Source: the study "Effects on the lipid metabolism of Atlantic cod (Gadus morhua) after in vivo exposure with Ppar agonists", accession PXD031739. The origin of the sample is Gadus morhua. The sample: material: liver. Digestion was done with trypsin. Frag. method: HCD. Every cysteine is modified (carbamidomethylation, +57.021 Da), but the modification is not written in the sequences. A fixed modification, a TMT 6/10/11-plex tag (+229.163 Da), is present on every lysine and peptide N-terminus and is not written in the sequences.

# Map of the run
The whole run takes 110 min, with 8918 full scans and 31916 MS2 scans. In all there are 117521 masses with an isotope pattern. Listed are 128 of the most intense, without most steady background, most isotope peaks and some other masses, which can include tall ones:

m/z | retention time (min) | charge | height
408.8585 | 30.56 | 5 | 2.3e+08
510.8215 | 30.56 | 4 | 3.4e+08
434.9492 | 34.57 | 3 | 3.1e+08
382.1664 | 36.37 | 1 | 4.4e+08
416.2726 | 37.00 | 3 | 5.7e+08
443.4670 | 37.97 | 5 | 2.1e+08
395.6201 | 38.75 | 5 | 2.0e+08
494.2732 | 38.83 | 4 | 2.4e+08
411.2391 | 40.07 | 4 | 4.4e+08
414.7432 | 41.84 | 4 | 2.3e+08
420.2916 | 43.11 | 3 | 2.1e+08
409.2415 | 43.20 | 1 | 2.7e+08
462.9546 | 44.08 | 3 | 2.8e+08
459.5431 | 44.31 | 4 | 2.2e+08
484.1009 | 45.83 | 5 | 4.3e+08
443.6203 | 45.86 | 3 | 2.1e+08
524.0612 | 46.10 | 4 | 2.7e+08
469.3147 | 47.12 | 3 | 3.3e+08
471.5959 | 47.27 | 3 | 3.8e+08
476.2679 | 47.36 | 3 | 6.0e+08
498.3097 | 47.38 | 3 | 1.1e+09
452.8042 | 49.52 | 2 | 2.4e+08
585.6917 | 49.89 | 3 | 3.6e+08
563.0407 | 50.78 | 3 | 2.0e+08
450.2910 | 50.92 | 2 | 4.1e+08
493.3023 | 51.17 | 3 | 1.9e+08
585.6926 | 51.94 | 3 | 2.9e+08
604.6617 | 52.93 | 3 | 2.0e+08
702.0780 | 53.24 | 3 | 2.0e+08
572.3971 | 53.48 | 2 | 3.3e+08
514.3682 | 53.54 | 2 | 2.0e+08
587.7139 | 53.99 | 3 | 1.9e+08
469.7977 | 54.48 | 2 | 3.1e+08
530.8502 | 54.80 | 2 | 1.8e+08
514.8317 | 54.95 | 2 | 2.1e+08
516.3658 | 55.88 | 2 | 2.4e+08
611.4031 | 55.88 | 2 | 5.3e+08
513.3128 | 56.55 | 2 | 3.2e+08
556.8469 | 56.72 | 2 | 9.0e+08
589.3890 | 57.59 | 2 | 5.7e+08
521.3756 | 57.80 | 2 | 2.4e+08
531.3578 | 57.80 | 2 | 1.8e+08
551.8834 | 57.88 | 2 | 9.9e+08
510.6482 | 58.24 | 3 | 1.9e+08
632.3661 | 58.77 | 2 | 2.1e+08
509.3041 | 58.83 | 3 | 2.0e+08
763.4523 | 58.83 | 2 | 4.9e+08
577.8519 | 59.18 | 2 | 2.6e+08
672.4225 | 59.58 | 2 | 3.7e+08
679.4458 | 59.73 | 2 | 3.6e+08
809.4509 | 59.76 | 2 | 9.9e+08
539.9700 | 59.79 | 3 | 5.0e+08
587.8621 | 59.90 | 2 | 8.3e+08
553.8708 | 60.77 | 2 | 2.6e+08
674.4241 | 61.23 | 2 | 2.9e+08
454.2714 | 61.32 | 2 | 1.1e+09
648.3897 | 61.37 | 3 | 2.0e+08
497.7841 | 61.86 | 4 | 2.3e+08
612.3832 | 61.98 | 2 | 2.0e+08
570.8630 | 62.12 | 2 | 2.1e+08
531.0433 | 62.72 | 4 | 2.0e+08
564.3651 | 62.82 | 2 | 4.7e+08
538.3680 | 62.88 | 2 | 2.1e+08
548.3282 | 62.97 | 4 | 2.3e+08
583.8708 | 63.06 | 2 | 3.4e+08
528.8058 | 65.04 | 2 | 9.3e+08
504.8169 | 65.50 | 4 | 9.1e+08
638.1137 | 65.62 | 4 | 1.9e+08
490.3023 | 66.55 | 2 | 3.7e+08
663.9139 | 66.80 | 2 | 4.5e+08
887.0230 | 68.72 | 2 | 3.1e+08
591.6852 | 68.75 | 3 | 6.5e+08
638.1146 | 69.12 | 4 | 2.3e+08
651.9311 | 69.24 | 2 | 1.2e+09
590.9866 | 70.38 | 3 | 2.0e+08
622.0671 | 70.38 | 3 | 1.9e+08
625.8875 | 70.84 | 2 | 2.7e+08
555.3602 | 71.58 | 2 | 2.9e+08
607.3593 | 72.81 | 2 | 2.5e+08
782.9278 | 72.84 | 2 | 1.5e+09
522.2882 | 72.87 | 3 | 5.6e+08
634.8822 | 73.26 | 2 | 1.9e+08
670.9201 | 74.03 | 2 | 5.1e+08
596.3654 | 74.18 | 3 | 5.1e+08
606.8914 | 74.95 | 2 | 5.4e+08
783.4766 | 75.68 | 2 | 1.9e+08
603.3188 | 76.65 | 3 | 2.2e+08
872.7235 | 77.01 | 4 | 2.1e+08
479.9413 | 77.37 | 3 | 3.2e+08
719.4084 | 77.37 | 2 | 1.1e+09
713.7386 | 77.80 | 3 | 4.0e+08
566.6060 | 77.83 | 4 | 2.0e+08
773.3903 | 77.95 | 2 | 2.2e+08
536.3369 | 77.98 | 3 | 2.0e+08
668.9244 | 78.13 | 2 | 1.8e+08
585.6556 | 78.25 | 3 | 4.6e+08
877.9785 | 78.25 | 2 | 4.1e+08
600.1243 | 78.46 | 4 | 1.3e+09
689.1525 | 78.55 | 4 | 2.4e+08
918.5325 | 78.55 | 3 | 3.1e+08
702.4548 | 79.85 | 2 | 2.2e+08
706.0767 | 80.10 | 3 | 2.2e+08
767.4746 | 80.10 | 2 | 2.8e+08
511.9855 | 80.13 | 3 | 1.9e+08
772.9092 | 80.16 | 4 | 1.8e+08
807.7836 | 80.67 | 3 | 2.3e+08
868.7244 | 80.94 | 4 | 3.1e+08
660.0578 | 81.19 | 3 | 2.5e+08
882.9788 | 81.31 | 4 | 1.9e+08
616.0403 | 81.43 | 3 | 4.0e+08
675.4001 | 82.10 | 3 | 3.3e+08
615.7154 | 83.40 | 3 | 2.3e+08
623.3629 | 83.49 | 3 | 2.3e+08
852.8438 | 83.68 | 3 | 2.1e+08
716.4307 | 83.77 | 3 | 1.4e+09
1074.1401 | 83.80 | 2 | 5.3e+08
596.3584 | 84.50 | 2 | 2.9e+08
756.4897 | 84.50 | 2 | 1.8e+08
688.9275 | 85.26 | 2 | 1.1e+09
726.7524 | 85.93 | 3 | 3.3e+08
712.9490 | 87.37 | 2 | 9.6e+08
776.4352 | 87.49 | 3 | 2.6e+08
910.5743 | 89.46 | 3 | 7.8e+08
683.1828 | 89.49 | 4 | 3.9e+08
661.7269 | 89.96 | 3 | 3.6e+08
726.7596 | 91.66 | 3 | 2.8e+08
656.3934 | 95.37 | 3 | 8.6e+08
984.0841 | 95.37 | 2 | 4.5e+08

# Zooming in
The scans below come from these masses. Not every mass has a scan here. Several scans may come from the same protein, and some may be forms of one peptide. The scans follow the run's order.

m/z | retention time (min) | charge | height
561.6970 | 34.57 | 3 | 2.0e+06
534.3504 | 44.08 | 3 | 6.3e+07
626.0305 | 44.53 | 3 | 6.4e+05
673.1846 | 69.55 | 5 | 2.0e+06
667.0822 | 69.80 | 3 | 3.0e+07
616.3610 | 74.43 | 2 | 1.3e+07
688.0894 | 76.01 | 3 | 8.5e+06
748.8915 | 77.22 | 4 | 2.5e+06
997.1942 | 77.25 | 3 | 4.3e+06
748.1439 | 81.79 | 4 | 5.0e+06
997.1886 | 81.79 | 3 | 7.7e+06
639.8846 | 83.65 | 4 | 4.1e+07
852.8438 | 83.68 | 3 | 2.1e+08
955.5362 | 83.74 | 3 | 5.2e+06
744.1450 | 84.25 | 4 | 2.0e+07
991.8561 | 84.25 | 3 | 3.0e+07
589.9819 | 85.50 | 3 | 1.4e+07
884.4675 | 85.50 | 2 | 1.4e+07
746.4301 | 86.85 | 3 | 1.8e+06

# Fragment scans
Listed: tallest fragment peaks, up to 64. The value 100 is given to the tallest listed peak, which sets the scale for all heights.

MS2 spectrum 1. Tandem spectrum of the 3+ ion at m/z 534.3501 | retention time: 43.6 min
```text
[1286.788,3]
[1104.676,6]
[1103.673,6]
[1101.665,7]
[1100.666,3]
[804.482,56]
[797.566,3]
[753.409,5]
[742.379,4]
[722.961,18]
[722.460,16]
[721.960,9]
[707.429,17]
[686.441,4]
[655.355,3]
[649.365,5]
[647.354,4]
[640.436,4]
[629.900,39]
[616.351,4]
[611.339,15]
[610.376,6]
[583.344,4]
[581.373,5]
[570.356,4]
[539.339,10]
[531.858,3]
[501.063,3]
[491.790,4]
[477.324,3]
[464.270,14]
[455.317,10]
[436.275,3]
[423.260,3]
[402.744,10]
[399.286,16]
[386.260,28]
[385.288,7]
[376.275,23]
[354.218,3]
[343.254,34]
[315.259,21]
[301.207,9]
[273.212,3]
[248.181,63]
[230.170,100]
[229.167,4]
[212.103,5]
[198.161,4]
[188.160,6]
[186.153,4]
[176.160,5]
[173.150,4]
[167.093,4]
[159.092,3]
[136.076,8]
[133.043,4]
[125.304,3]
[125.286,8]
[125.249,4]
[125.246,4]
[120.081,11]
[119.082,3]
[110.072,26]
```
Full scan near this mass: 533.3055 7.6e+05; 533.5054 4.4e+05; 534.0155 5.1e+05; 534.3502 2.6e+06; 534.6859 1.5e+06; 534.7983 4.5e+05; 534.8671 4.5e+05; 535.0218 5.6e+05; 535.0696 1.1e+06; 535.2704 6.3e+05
Sequence: LPKPPAYK, firm, 99%
Assignments:
136.08: imm Y
230.17: intact tag
315.26: a1
343.25: b1
354.22: y4^2
376.28: y1
399.29: b3^2
402.74: y5^2
531.86: b6^2
539.34: y2
581.37: y6^2
610.38: y3
629.90: y7^2
707.43: y4
797.57: b3
804.48: y5

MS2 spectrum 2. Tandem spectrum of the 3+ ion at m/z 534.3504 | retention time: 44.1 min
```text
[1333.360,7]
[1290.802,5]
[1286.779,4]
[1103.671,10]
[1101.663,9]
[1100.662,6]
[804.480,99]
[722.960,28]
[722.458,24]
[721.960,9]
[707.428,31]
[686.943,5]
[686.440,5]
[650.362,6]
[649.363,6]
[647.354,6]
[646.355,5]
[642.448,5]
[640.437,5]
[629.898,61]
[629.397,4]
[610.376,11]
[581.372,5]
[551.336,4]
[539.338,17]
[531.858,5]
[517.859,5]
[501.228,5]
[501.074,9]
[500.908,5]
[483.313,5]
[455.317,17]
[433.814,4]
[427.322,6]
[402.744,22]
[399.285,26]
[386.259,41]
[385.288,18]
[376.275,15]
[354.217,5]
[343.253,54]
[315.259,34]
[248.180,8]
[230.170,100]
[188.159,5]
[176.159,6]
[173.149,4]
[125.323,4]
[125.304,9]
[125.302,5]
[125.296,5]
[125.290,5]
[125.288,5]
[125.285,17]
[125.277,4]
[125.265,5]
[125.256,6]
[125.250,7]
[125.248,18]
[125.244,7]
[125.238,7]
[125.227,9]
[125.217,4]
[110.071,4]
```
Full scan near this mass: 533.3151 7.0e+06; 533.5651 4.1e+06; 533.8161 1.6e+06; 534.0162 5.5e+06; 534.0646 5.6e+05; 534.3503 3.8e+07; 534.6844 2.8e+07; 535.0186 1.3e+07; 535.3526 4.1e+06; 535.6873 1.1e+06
Same precursor as scan 1. Recurring here: scan 1's y2, y3, y4, y4^2, y5, y5^2, y6^2 and y7^2.
Sequence: LPKPPAYK, firm, 99%
Assignments:
230.17: intact tag
315.26: a1
343.25: b1
354.22: y4^2
376.28: y1
399.29: b3^2
402.74: y5^2
427.32: internal-PK-CO
455.32: internal-PK
531.86: b6^2
539.34: y2
581.37: y6^2
610.38: y3
629.90: y7^2
707.43: y4
804.48: y5

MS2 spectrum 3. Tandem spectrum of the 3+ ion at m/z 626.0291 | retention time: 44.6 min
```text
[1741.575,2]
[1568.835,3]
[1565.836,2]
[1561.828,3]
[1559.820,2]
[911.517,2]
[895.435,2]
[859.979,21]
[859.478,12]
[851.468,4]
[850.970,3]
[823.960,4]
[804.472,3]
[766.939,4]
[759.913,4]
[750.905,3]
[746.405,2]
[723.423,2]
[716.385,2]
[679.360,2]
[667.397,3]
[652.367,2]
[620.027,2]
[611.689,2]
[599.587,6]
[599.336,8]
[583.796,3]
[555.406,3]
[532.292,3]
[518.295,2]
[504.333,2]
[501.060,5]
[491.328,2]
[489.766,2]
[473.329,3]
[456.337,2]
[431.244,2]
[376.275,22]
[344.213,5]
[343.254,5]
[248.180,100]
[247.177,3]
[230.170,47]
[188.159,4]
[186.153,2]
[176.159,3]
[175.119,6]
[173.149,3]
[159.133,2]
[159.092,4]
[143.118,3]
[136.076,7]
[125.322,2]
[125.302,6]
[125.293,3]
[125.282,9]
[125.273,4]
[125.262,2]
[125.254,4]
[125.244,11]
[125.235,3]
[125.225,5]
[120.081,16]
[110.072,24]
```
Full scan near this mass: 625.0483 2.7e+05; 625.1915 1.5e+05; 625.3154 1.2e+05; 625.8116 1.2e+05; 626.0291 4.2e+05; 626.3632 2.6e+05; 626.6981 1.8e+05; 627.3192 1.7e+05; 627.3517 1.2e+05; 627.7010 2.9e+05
Sequence: NSTFSETFKK, good, 90%
Assignments:
120.08: imm F
230.17: intact tag
344.21: b1
376.28: y1
431.24: b2
491.33: y4^2
532.29: b3
620.03: prec-H2O^3
679.36: b4
723.42: y8^2
750.91: b9^2
766.94: y9^2
895.44: b6

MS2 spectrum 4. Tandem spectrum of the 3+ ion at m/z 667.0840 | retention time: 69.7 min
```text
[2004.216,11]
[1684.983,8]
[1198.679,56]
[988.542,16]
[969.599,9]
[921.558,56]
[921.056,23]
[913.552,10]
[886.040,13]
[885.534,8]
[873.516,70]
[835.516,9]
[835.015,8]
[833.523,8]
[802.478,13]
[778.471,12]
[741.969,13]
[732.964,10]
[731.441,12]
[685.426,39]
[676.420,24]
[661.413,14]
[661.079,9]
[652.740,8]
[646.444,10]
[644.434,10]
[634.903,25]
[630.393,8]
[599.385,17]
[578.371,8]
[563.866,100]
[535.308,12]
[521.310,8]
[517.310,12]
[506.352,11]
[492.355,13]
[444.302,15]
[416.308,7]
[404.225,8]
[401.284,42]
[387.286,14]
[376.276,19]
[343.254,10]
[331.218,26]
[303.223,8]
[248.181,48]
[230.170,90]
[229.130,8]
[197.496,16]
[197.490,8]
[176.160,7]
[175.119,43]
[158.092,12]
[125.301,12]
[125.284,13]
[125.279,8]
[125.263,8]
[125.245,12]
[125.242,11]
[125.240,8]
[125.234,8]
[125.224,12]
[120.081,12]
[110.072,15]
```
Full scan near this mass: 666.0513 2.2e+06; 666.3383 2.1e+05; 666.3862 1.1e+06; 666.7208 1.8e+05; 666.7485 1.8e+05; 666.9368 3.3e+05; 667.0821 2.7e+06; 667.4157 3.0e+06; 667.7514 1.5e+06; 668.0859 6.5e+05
Sequence: TIKPLDAATILSAAR, firm, 99%
Assignments:
158.09: y1-NH3
175.12: y1
229.13: y2-NH3
230.17: intact tag
303.22: a1
331.22: b1
401.28: b3^2
404.23: y4
416.31: a2
444.30: b2
506.35: b5^2
517.31: y5
563.87: b6^2
599.39: b7^2
630.39: y6
634.90: b8^2
661.08: prec-H2O^3
661.41: prec-NH3^3
676.42: b9-H2O^2
685.43: b9^2
731.44: y7
732.96: b10-H2O^2
741.97: b10^2
778.47: y13^2
802.48: y8
835.02: y14^2
835.52: y14^2 13C
873.52: y9
988.54: y10
1198.68: y12

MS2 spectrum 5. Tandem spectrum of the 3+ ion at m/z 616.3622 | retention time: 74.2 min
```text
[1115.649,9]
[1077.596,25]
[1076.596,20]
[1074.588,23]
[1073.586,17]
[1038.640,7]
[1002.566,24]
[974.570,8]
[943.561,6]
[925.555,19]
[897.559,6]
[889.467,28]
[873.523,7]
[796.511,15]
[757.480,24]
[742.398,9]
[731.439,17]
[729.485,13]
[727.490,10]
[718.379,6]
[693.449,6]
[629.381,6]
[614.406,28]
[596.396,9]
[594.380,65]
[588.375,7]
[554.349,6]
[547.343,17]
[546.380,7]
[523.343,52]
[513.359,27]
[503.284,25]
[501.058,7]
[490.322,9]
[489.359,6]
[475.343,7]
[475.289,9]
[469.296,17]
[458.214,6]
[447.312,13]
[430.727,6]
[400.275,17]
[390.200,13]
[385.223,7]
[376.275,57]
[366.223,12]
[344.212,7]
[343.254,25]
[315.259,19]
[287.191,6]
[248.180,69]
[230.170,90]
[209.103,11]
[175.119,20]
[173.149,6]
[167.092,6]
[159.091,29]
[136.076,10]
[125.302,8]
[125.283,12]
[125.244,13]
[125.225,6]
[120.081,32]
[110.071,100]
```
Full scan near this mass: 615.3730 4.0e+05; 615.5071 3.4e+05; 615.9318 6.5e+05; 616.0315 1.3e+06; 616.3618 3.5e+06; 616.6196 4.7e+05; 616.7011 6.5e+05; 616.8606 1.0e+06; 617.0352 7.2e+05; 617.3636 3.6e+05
Sequence: SAQLCAAALATLAK, speculative, 25%
Assignments:
230.17: intact tag
376.28: y1
447.31: y2
629.38: b4

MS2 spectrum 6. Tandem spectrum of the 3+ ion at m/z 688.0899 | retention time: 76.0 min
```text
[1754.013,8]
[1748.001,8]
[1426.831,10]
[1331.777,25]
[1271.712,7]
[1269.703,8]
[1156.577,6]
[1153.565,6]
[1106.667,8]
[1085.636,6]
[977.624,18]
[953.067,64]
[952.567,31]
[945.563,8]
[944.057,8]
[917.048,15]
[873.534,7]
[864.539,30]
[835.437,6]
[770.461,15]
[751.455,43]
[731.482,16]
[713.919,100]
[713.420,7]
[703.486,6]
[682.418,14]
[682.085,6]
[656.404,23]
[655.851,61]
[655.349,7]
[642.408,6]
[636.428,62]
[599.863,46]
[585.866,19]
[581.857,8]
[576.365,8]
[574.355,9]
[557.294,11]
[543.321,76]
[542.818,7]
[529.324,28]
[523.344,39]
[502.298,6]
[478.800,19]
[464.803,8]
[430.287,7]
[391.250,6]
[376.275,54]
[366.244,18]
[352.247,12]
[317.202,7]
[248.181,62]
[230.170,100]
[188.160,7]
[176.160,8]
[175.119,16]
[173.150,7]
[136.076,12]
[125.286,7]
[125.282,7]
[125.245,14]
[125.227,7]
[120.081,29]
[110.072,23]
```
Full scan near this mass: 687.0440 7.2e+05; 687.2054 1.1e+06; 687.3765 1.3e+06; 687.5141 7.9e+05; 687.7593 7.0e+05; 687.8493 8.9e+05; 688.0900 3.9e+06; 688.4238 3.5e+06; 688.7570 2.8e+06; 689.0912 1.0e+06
Sequence: SGKPQELLDLFK, firm, 99%
Assignments:
120.08: imm F
230.17: intact tag
317.20: b1
366.24: b3^2
376.28: y1
478.80: b5^2
523.34: y2
543.32: b6^2
599.86: b7^2
636.43: y3
656.40: b8^2
682.09: prec-H2O^3
682.42: prec-NH3^3
703.49: a3
713.92: b9^2
731.48: b3
751.46: y4
770.46: b10^2
864.54: y5
873.53: y11^2
977.62: y6
1085.64: b6
1106.67: y7
1331.78: y9
1426.83: b9

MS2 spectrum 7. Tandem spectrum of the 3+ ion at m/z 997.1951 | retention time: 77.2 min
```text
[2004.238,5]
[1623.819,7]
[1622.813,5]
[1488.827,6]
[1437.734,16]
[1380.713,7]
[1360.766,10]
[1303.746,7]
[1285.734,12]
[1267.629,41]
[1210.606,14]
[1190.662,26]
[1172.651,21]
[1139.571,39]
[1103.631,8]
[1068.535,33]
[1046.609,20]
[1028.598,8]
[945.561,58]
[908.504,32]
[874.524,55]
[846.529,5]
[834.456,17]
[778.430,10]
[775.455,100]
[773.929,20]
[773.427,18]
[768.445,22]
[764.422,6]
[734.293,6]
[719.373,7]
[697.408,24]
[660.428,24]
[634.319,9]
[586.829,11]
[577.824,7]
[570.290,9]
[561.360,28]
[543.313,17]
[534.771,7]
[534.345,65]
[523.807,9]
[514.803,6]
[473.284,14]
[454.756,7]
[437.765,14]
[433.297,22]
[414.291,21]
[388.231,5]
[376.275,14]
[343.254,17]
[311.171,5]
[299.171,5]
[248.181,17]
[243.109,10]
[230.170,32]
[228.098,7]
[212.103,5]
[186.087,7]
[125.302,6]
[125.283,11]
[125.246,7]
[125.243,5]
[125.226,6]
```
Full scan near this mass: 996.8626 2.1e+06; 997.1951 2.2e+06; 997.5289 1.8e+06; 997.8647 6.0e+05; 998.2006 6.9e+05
Sequence: LAFVDVATGSLGQGLGAACGM[Oxidation]AYTGK, good, 90%
Assignments:
186.09: internal-GQ
230.17: intact tag
243.11: internal-GQG
299.17: internal-LGQ
343.25: b1
376.28: y1
414.29: b2
433.30: y2
534.35: y3
561.36: b3
660.43: b4
697.41: y4
768.45: y5
775.46: b5
846.53: a6
874.52: b6
908.50: y7-CH4SO
945.56: b7
1028.60: b8-H2O
1046.61: b8
1068.54: y8-CH4SO
1103.63: b9
1139.57: y9-CH4SO
1172.65: b10-H2O
1190.66: b10
1210.61: y10-CH4SO
1267.63: y11-CH4SO
1285.73: b11-H2O
1303.75: b11
1360.77: b12
1380.71: y12-CH4SO
1437.73: y13-CH4SO
1488.83: b13
1622.81: y15-CH4SO
1623.82: y15-CH4SO 13C

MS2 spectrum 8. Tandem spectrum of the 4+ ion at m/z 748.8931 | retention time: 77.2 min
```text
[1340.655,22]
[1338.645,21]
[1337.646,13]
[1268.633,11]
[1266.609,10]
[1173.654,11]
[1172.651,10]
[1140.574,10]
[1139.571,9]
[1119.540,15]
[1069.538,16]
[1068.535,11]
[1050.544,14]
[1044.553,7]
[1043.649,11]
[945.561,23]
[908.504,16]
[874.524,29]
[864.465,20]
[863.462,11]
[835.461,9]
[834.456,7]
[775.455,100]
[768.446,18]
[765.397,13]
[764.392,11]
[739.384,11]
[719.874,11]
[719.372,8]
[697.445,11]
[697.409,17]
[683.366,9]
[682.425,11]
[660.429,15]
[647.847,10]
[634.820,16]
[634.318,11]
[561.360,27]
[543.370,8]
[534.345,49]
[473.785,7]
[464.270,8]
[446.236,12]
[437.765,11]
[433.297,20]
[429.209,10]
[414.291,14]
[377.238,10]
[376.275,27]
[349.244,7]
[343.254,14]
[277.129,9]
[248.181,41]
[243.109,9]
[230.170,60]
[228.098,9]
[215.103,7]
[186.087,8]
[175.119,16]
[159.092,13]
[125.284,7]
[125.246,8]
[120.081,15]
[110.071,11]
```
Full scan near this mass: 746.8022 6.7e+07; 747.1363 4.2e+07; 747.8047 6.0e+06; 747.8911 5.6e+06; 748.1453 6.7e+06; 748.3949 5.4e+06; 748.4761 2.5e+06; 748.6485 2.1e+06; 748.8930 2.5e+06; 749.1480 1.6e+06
Sequence: LAFVDVATGSLGQGLGAACGM[Oxidation]AYTGK as its M+3 isotope, fair, 70%; alternatively LAFVDVATGSLGQ[Deamidated]GLGAACGM[Oxidation]AYTGK as its M+2 isotope, speculative, 20%
The 1 Da shift has two readings: isotope or deamidation.
Assignments (first sequence):
120.08: imm F
230.17: intact tag
243.11: internal-GQG
343.25: b1
376.28: y1
414.29: b2
433.30: y2
534.35: y3
561.36: b3
660.43: b4
697.41: y4
768.45: y5
775.46: b5
874.52: b6
908.50: y7-CH4SO
945.56: b7
1068.54: y8-CH4SO
1069.54: y8-CH4SO 13C
1139.57: y9-CH4SO
1140.57: y9-CH4SO 13C
1172.65: b10-H2O
1173.65: b10-H2O 13C

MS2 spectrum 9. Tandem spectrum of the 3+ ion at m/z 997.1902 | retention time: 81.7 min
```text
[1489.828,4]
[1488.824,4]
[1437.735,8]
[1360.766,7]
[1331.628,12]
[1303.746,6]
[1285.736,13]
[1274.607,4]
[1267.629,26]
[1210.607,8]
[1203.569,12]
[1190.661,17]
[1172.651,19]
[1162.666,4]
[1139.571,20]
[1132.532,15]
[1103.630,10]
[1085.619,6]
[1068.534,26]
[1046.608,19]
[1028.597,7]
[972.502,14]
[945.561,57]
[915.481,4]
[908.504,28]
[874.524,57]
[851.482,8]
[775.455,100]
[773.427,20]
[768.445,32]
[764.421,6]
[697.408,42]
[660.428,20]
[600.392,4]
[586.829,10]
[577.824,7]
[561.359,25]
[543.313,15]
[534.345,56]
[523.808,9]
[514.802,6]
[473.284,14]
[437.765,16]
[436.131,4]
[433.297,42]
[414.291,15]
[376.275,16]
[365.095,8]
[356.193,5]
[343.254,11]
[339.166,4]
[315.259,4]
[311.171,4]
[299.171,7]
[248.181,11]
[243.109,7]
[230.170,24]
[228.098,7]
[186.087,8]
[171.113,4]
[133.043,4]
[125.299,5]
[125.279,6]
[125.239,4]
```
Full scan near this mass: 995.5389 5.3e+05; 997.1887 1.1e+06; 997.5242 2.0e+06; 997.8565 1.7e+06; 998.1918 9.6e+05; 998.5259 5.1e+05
Same precursor as scan 7, but 5 min later. Shared peaks include that scan's b11, b12, b13, y1, y2, y3, y4 and y5.
Sequence: LAFVDVATGSLGQGLGAACGM[Oxidation]AYTGK, firm, 99%
Assignments:
133.04: imm C(cam)
171.11: internal-VA
186.09: internal-GQ
230.17: intact tag
243.11: internal-GQG
299.17: internal-LGQ
315.26: a1
343.25: b1
356.19: internal-LGQG
365.10: internal-CGM[Oxidation]
376.28: y1
414.29: b2
433.30: y2
436.13: internal-ACGM[Oxidation]
534.35: y3
561.36: b3
660.43: b4
697.41: y4
768.45: y5
775.46: b5
851.48: y6-CH4SO
874.52: b6
908.50: y7-CH4SO
915.48: y6
945.56: b7
972.50: y7
1028.60: b8-H2O
1046.61: b8
1068.53: y8-CH4SO
1085.62: b9-H2O
1103.63: b9
1132.53: y8
1139.57: y9-CH4SO
1162.67: a10
1172.65: b10-H2O
1190.66: b10
1203.57: y9
1210.61: y10-CH4SO
1267.63: y11-CH4SO
1274.61: y10
1285.74: b11-H2O
1303.75: b11
1331.63: y11
1360.77: b12
1437.74: y13-CH4SO
1488.82: b13
1489.83: b13 13C

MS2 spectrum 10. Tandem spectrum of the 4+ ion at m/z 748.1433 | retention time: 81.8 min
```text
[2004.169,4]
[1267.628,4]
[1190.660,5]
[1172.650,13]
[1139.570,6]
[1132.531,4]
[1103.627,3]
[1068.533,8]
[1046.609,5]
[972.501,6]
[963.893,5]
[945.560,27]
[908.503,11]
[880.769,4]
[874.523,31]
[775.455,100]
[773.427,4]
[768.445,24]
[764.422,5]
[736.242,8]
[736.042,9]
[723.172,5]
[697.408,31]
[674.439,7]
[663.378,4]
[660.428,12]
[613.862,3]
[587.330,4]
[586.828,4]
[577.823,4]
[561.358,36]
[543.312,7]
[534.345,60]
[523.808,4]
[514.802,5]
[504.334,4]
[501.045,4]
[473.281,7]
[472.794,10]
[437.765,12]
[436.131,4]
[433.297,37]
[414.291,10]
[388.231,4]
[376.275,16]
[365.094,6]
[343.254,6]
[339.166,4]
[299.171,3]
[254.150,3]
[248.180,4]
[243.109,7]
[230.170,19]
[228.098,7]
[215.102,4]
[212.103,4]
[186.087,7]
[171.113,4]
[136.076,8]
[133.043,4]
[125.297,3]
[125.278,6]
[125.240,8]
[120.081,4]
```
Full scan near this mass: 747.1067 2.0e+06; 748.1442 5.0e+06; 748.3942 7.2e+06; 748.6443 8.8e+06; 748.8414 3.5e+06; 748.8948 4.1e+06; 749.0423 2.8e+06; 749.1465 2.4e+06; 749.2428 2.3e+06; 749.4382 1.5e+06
Same neutral mass as scan 9, at another charge and at about the same time. Shared peaks include that scan's b10, y1, y2, y3, y4, y5, y7 and y8.
Sequence: LAFVDVATGSLGQGLGAACGM[Oxidation]AYTGK, firm, 99%
Assignments:
120.08: imm F
133.04: imm C(cam)
136.08: imm Y
171.11: internal-VA
186.09: internal-GQ
215.10: internal-VD
230.17: intact tag
243.11: internal-GQG
299.17: internal-LGQ
343.25: b1
365.09: internal-CGM[Oxidation]
376.28: y1
414.29: b2
433.30: y2
436.13: internal-ACGM[Oxidation]
534.35: y3
561.36: b3
660.43: b4
697.41: y4
768.45: y5
775.46: b5
874.52: b6
908.50: y7-CH4SO
945.56: b7
972.50: y7
1046.61: b8
1068.53: y8-CH4SO
1103.63: b9
1132.53: y8
1139.57: y9-CH4SO
1172.65: b10-H2O
1190.66: b10
1267.63: y11-CH4SO

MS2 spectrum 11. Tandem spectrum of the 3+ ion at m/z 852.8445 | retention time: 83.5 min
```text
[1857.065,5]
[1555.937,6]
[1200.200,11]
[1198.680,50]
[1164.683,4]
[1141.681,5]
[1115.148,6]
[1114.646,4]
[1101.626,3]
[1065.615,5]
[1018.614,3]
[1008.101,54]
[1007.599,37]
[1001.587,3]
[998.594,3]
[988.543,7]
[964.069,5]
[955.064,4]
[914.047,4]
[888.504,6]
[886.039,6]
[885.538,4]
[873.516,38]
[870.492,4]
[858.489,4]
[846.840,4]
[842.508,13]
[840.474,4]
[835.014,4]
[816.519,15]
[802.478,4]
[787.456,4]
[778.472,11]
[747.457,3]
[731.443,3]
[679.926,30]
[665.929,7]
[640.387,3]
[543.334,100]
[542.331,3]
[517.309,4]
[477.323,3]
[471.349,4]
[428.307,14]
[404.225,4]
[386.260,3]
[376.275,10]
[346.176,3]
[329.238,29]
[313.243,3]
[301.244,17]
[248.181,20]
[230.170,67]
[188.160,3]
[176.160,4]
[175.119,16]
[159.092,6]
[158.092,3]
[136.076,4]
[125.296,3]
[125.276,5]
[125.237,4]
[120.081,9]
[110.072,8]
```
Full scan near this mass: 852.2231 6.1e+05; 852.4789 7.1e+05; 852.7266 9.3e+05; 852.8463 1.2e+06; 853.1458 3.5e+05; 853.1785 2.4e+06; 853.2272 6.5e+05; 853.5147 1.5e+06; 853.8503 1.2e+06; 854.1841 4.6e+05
Compared with scan 4, this peptide measures about 557.28 Da heavier. Recurring here: scan 4's y5, y7, y8, y9, y10, y12, y13^2 and y14^2. Shifted by that mass, divided by the ion's charge: scan 4's b1 to 888.50 (b6 here), b2 to 1001.59 (b7 here), b3^2 to 679.93 (b8^2 here), b6^2 to 842.51 (b11^2 here), b9^2 to 964.07 (b14^2 here).
Sequence: VVDPFTIKPLDAATILSAAR, firm, 99%
Assignments:
120.08: imm F
158.09: y1-NH3
175.12: y1
230.17: intact tag
301.24: a1
329.24: b1
346.18: internal-PFT
404.23: y4
428.31: b2
471.35: internal-IK
517.31: y5
543.33: b3
640.39: b4
679.93: b8^2
731.44: y7
778.47: y13^2
787.46: b5
802.48: y8
816.52: internal-PFTIK
835.01: y14^2
842.51: b11^2
846.84: prec-H2O^3
870.49: b6-H2O
873.52: y9
885.54: y15^2
886.04: y15^2 13C
888.50: b6
955.06: b14-H2O^2
964.07: b14^2
988.54: y10
998.59: y17-H2O^2
1001.59: b7
1007.60: y17^2
1008.10: y17^2 13C
1101.63: y11
1114.65: y19^2
1115.15: y19^2 13C
1198.68: y12
1555.94: y13

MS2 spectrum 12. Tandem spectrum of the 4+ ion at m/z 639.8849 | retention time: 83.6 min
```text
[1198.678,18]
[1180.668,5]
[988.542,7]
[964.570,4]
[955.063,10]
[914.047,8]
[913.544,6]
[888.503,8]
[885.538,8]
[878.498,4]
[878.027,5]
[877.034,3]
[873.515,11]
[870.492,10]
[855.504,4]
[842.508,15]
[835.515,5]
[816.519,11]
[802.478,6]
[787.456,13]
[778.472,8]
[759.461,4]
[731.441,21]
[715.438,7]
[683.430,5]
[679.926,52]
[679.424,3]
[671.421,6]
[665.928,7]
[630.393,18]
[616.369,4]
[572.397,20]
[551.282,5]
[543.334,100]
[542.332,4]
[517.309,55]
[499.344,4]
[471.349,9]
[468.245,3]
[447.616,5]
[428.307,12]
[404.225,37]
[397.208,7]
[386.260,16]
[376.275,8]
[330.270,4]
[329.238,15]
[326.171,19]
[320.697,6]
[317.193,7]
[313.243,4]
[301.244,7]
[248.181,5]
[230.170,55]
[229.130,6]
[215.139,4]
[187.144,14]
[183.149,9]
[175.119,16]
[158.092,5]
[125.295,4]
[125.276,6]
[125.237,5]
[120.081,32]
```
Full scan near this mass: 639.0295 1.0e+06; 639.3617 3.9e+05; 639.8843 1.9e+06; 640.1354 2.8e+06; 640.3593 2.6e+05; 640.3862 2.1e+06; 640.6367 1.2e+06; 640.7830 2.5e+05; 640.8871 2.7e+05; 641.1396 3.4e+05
The same neutral mass as scan 11, at another charge and at about the same time. Shared peaks include scan 11's y5, y7, y8, y9, y10, y12, y13^2 and y15^2.
Sequence: VVDPFTIKPLDAATILSAAR, firm, 99%
Assignments:
120.08: imm F
158.09: y1-NH3
175.12: y1
187.14: internal-TI-CO
215.14: internal-TI
229.13: y2-NH3
230.17: intact tag
301.24: a1
317.19: y3
326.17: internal-PLD
329.24: b1
397.21: internal-PLDA
404.23: y4
428.31: b2
468.25: internal-PLDAA
471.35: internal-IK
517.31: y5
543.33: b3
572.40: internal-TIK
630.39: y6
679.93: b8^2
683.43: internal-KPLD
731.44: y7
759.46: a5
778.47: y13^2
787.46: b5
802.48: y8
816.52: internal-PFTIK
842.51: b11^2
855.50: y9-H2O
870.49: b6-H2O
873.52: y9
878.03: b12^2
885.54: y15^2
888.50: b6
913.54: b13^2
914.05: b13^2 13C
955.06: b14-H2O^2
988.54: y10
1180.67: y12-H2O
1198.68: y12

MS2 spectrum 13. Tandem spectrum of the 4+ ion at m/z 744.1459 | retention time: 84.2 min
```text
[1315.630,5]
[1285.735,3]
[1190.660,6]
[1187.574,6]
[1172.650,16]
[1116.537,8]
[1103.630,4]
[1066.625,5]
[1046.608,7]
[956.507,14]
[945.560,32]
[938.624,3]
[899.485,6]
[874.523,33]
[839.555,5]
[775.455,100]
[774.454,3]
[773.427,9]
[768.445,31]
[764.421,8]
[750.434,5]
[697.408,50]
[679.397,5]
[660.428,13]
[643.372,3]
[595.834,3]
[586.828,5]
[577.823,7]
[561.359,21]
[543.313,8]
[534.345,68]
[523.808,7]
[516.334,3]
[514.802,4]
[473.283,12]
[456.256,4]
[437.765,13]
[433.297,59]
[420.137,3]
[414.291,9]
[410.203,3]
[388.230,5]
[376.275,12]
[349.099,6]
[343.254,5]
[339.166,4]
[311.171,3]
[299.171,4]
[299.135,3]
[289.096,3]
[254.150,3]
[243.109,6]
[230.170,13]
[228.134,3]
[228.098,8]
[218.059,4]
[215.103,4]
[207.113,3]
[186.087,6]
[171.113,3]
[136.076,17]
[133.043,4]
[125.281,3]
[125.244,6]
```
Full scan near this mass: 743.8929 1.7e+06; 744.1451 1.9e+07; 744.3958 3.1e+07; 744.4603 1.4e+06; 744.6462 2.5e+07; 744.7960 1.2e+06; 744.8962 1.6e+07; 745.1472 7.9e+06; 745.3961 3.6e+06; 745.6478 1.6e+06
Against scan 10, the neutral mass is about 15.99 Da lighter. Recurring here: that scan's b8, b9, b10, y1, y2, y3, y4 and y5. Shifted by that mass: scan 10's y7 to 956.51, y8 to 1116.54.
Sequence: LAFVDVATGSLGQGLGAACGMAYTGK, firm, 99%
Assignments:
133.04: imm C(cam)
136.08: imm Y
171.11: internal-VA
186.09: internal-GQ
215.10: internal-VD
218.06: internal-CG
228.13: internal-GLG
230.17: intact tag
243.11: internal-GQG
289.10: internal-ACG
299.17: internal-LGQ
343.25: b1
349.10: internal-CGM
376.28: y1
414.29: b2
420.14: internal-ACGM
433.30: y2
516.33: y3-H2O
534.35: y3
561.36: b3
660.43: b4
679.40: y4-H2O
697.41: y4
750.43: y5-H2O
768.45: y5
775.46: b5
874.52: b6
899.49: y6
945.56: b7
956.51: y7
1046.61: b8
1103.63: b9
1116.54: y8
1172.65: b10-H2O
1187.57: y9
1190.66: b10
1285.74: b11-H2O
1315.63: y11

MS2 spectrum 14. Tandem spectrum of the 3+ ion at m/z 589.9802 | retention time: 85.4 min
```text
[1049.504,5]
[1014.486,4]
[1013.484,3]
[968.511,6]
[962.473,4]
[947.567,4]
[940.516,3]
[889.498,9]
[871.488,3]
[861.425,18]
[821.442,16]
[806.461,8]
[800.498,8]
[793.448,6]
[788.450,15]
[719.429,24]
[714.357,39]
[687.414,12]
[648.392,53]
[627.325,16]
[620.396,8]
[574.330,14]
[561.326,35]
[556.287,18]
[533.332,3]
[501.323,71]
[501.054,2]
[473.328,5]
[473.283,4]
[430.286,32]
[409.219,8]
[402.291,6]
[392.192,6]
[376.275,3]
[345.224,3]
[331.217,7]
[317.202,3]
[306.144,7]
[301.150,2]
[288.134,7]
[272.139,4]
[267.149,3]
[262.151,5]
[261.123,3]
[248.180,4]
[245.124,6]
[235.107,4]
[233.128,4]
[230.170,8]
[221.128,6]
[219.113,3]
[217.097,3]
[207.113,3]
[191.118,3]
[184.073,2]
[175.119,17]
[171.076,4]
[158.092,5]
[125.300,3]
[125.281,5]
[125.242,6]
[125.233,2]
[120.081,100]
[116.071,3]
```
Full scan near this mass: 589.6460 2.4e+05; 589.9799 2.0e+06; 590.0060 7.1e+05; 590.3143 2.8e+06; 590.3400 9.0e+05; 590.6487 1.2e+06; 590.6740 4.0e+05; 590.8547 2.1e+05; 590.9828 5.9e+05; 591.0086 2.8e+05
Sequence: TVAFASTFSAFFSR, firm, 99%
Assignments:
120.08: imm F
158.09: y1-NH3
175.12: y1
191.12: internal-AF-CO
207.11: internal-FS-CO
217.10: internal-FS-H2O
219.11: internal-AF
230.17: intact tag
235.11: internal-FS
245.12: y2-NH3
262.15: y2
288.13: internal-FAS-H2O
306.14: internal-FAS
331.22: b1
392.19: y3-NH3
402.29: a2
409.22: y3
430.29: b2
473.33: a3
501.32: b3
556.29: y4
620.40: a4
627.33: y5
648.39: b4
714.36: y6
719.43: b5
788.45: b6-H2O
806.46: b6
861.43: y7
889.50: b7-H2O
962.47: y8
1049.50: y9

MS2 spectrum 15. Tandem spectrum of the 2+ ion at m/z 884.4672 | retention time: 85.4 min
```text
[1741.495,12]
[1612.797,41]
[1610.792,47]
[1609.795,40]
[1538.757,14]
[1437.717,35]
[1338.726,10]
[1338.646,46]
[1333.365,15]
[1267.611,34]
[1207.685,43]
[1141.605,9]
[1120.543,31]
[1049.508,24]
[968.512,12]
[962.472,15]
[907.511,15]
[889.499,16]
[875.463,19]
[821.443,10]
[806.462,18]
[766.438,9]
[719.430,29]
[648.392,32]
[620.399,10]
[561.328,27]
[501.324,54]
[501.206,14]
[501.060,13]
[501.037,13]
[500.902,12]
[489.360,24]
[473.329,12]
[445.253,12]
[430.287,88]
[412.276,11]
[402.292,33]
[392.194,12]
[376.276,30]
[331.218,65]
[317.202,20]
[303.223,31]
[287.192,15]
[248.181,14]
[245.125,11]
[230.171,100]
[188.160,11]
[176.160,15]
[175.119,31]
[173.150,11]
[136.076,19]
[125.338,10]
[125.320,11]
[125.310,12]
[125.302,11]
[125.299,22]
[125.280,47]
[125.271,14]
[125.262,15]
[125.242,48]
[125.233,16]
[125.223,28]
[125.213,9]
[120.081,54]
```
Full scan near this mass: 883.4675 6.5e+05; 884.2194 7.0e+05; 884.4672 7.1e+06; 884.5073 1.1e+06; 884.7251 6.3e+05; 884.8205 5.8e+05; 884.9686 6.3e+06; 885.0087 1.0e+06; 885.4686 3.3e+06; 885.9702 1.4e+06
Same neutral mass as scan 14, at another charge and at about the same time. Recurring here: that scan's b2, b3, b4, b5, b6, y1, y8 and y9.
Sequence: TVAFASTFSAFFSR, firm, 99%
Assignments:
120.08: imm F
175.12: y1
230.17: intact tag
245.13: y2-NH3
303.22: a1
331.22: b1
392.19: y3-NH3
402.29: a2
412.28: b2-H2O
430.29: b2
473.33: a3
501.32: b3
620.40: a4
648.39: b4
719.43: b5
806.46: b6
875.46: prec-H2O^2
889.50: b7-H2O
907.51: b7
962.47: y8
1049.51: y9
1120.54: y10
1141.61: b9
1267.61: y11
1338.65: y12
1437.72: y13

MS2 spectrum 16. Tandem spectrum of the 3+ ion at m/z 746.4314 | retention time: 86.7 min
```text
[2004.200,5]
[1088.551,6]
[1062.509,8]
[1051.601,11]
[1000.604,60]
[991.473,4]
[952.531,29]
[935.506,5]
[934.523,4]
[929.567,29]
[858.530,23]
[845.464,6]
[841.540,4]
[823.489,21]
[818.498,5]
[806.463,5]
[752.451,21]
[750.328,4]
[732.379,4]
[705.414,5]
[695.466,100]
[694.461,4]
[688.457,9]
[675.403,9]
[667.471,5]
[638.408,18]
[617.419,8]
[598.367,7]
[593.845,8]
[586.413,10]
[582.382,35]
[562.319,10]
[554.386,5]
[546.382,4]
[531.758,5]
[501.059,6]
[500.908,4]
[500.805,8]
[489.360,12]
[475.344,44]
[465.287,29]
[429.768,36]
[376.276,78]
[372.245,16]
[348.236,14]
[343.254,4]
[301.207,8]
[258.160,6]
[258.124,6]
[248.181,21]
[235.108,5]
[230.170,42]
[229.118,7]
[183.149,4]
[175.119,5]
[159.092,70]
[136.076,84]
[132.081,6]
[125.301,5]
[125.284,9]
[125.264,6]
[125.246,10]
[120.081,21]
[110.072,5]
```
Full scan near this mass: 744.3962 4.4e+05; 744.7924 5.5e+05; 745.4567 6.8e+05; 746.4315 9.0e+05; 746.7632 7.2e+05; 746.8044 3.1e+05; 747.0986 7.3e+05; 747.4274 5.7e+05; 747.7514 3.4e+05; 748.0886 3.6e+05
Sequence: AAPILYAAWVEANYVK, firm, 99%
Assignments:
136.08: imm Y
159.09: imm W
229.12: internal-VE
230.17: intact tag
235.11: internal-YA
258.12: internal-AW
301.21: b1
372.25: b2
376.28: y1
475.34: y2
554.39: a4
582.38: b4
638.41: y3
667.47: a5
695.47: b5
752.45: y4
806.46: y5-NH3
823.49: y5
858.53: b6
929.57: b7
934.52: y6-H2O
935.51: y6-NH3
952.53: y6
1000.60: b8
1051.60: y7

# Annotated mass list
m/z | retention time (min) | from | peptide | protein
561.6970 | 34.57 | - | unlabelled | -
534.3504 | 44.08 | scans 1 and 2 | LPKPPAYK | Transketolase (A0A8C5B4L9)
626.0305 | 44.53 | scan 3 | NSTFSETFKK | Transketolase (A0A8C5B4L9)
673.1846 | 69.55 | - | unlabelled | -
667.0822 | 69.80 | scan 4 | TIKPLDAATILSAAR | Transketolase (A0A8C5B4L9)
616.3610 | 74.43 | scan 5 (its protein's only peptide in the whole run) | SAQLCAAALATLAK (only a guess) | Phosphotransferase (A0A8C4ZAC7), if the peptide is right (rests on one peptide)
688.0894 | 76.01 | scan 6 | SGKPQELLDLFK | Transketolase (A0A8C5B4L9)
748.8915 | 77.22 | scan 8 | LAFVDVATGSLGQGLGAACGM[Oxidation]AYTGK as its M+3 isotope (uncertain) | Transketolase (A0A8C5B4L9)
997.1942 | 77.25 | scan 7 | LAFVDVATGSLGQGLGAACGM[Oxidation]AYTGK | Transketolase (A0A8C5B4L9)
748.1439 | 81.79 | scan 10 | LAFVDVATGSLGQGLGAACGM[Oxidation]AYTGK | Transketolase (A0A8C5B4L9)
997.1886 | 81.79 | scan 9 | LAFVDVATGSLGQGLGAACGM[Oxidation]AYTGK | Transketolase (A0A8C5B4L9)
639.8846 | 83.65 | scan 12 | VVDPFTIKPLDAATILSAAR | Transketolase (A0A8C5B4L9)
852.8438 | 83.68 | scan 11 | VVDPFTIKPLDAATILSAAR | Transketolase (A0A8C5B4L9)
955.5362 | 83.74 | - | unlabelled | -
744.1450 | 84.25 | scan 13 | LAFVDVATGSLGQGLGAACGMAYTGK | Transketolase (A0A8C5B4L9)
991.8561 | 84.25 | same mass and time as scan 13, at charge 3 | LAFVDVATGSLGQGLGAACGMAYTGK | Transketolase (A0A8C5B4L9)
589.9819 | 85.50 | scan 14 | TVAFASTFSAFFSR | Transketolase (A0A8C5B4L9)
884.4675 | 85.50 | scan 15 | TVAFASTFSAFFSR | Transketolase (A0A8C5B4L9)
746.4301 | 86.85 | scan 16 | AAPILYAAWVEANYVK | Transketolase (A0A8C5B4L9)

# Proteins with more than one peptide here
- Scans 1, 2, 3, 4, 6, 7, 8, 9, 10, 11, 12, 13, 14, 15 and 16: 8 peptides of Transketolase (A0A8C5B4L9). These scans cover residues 93-108, 130-155, 322-329, 363-372, 401-414, 550-569 and 614-625 of its 641 residues.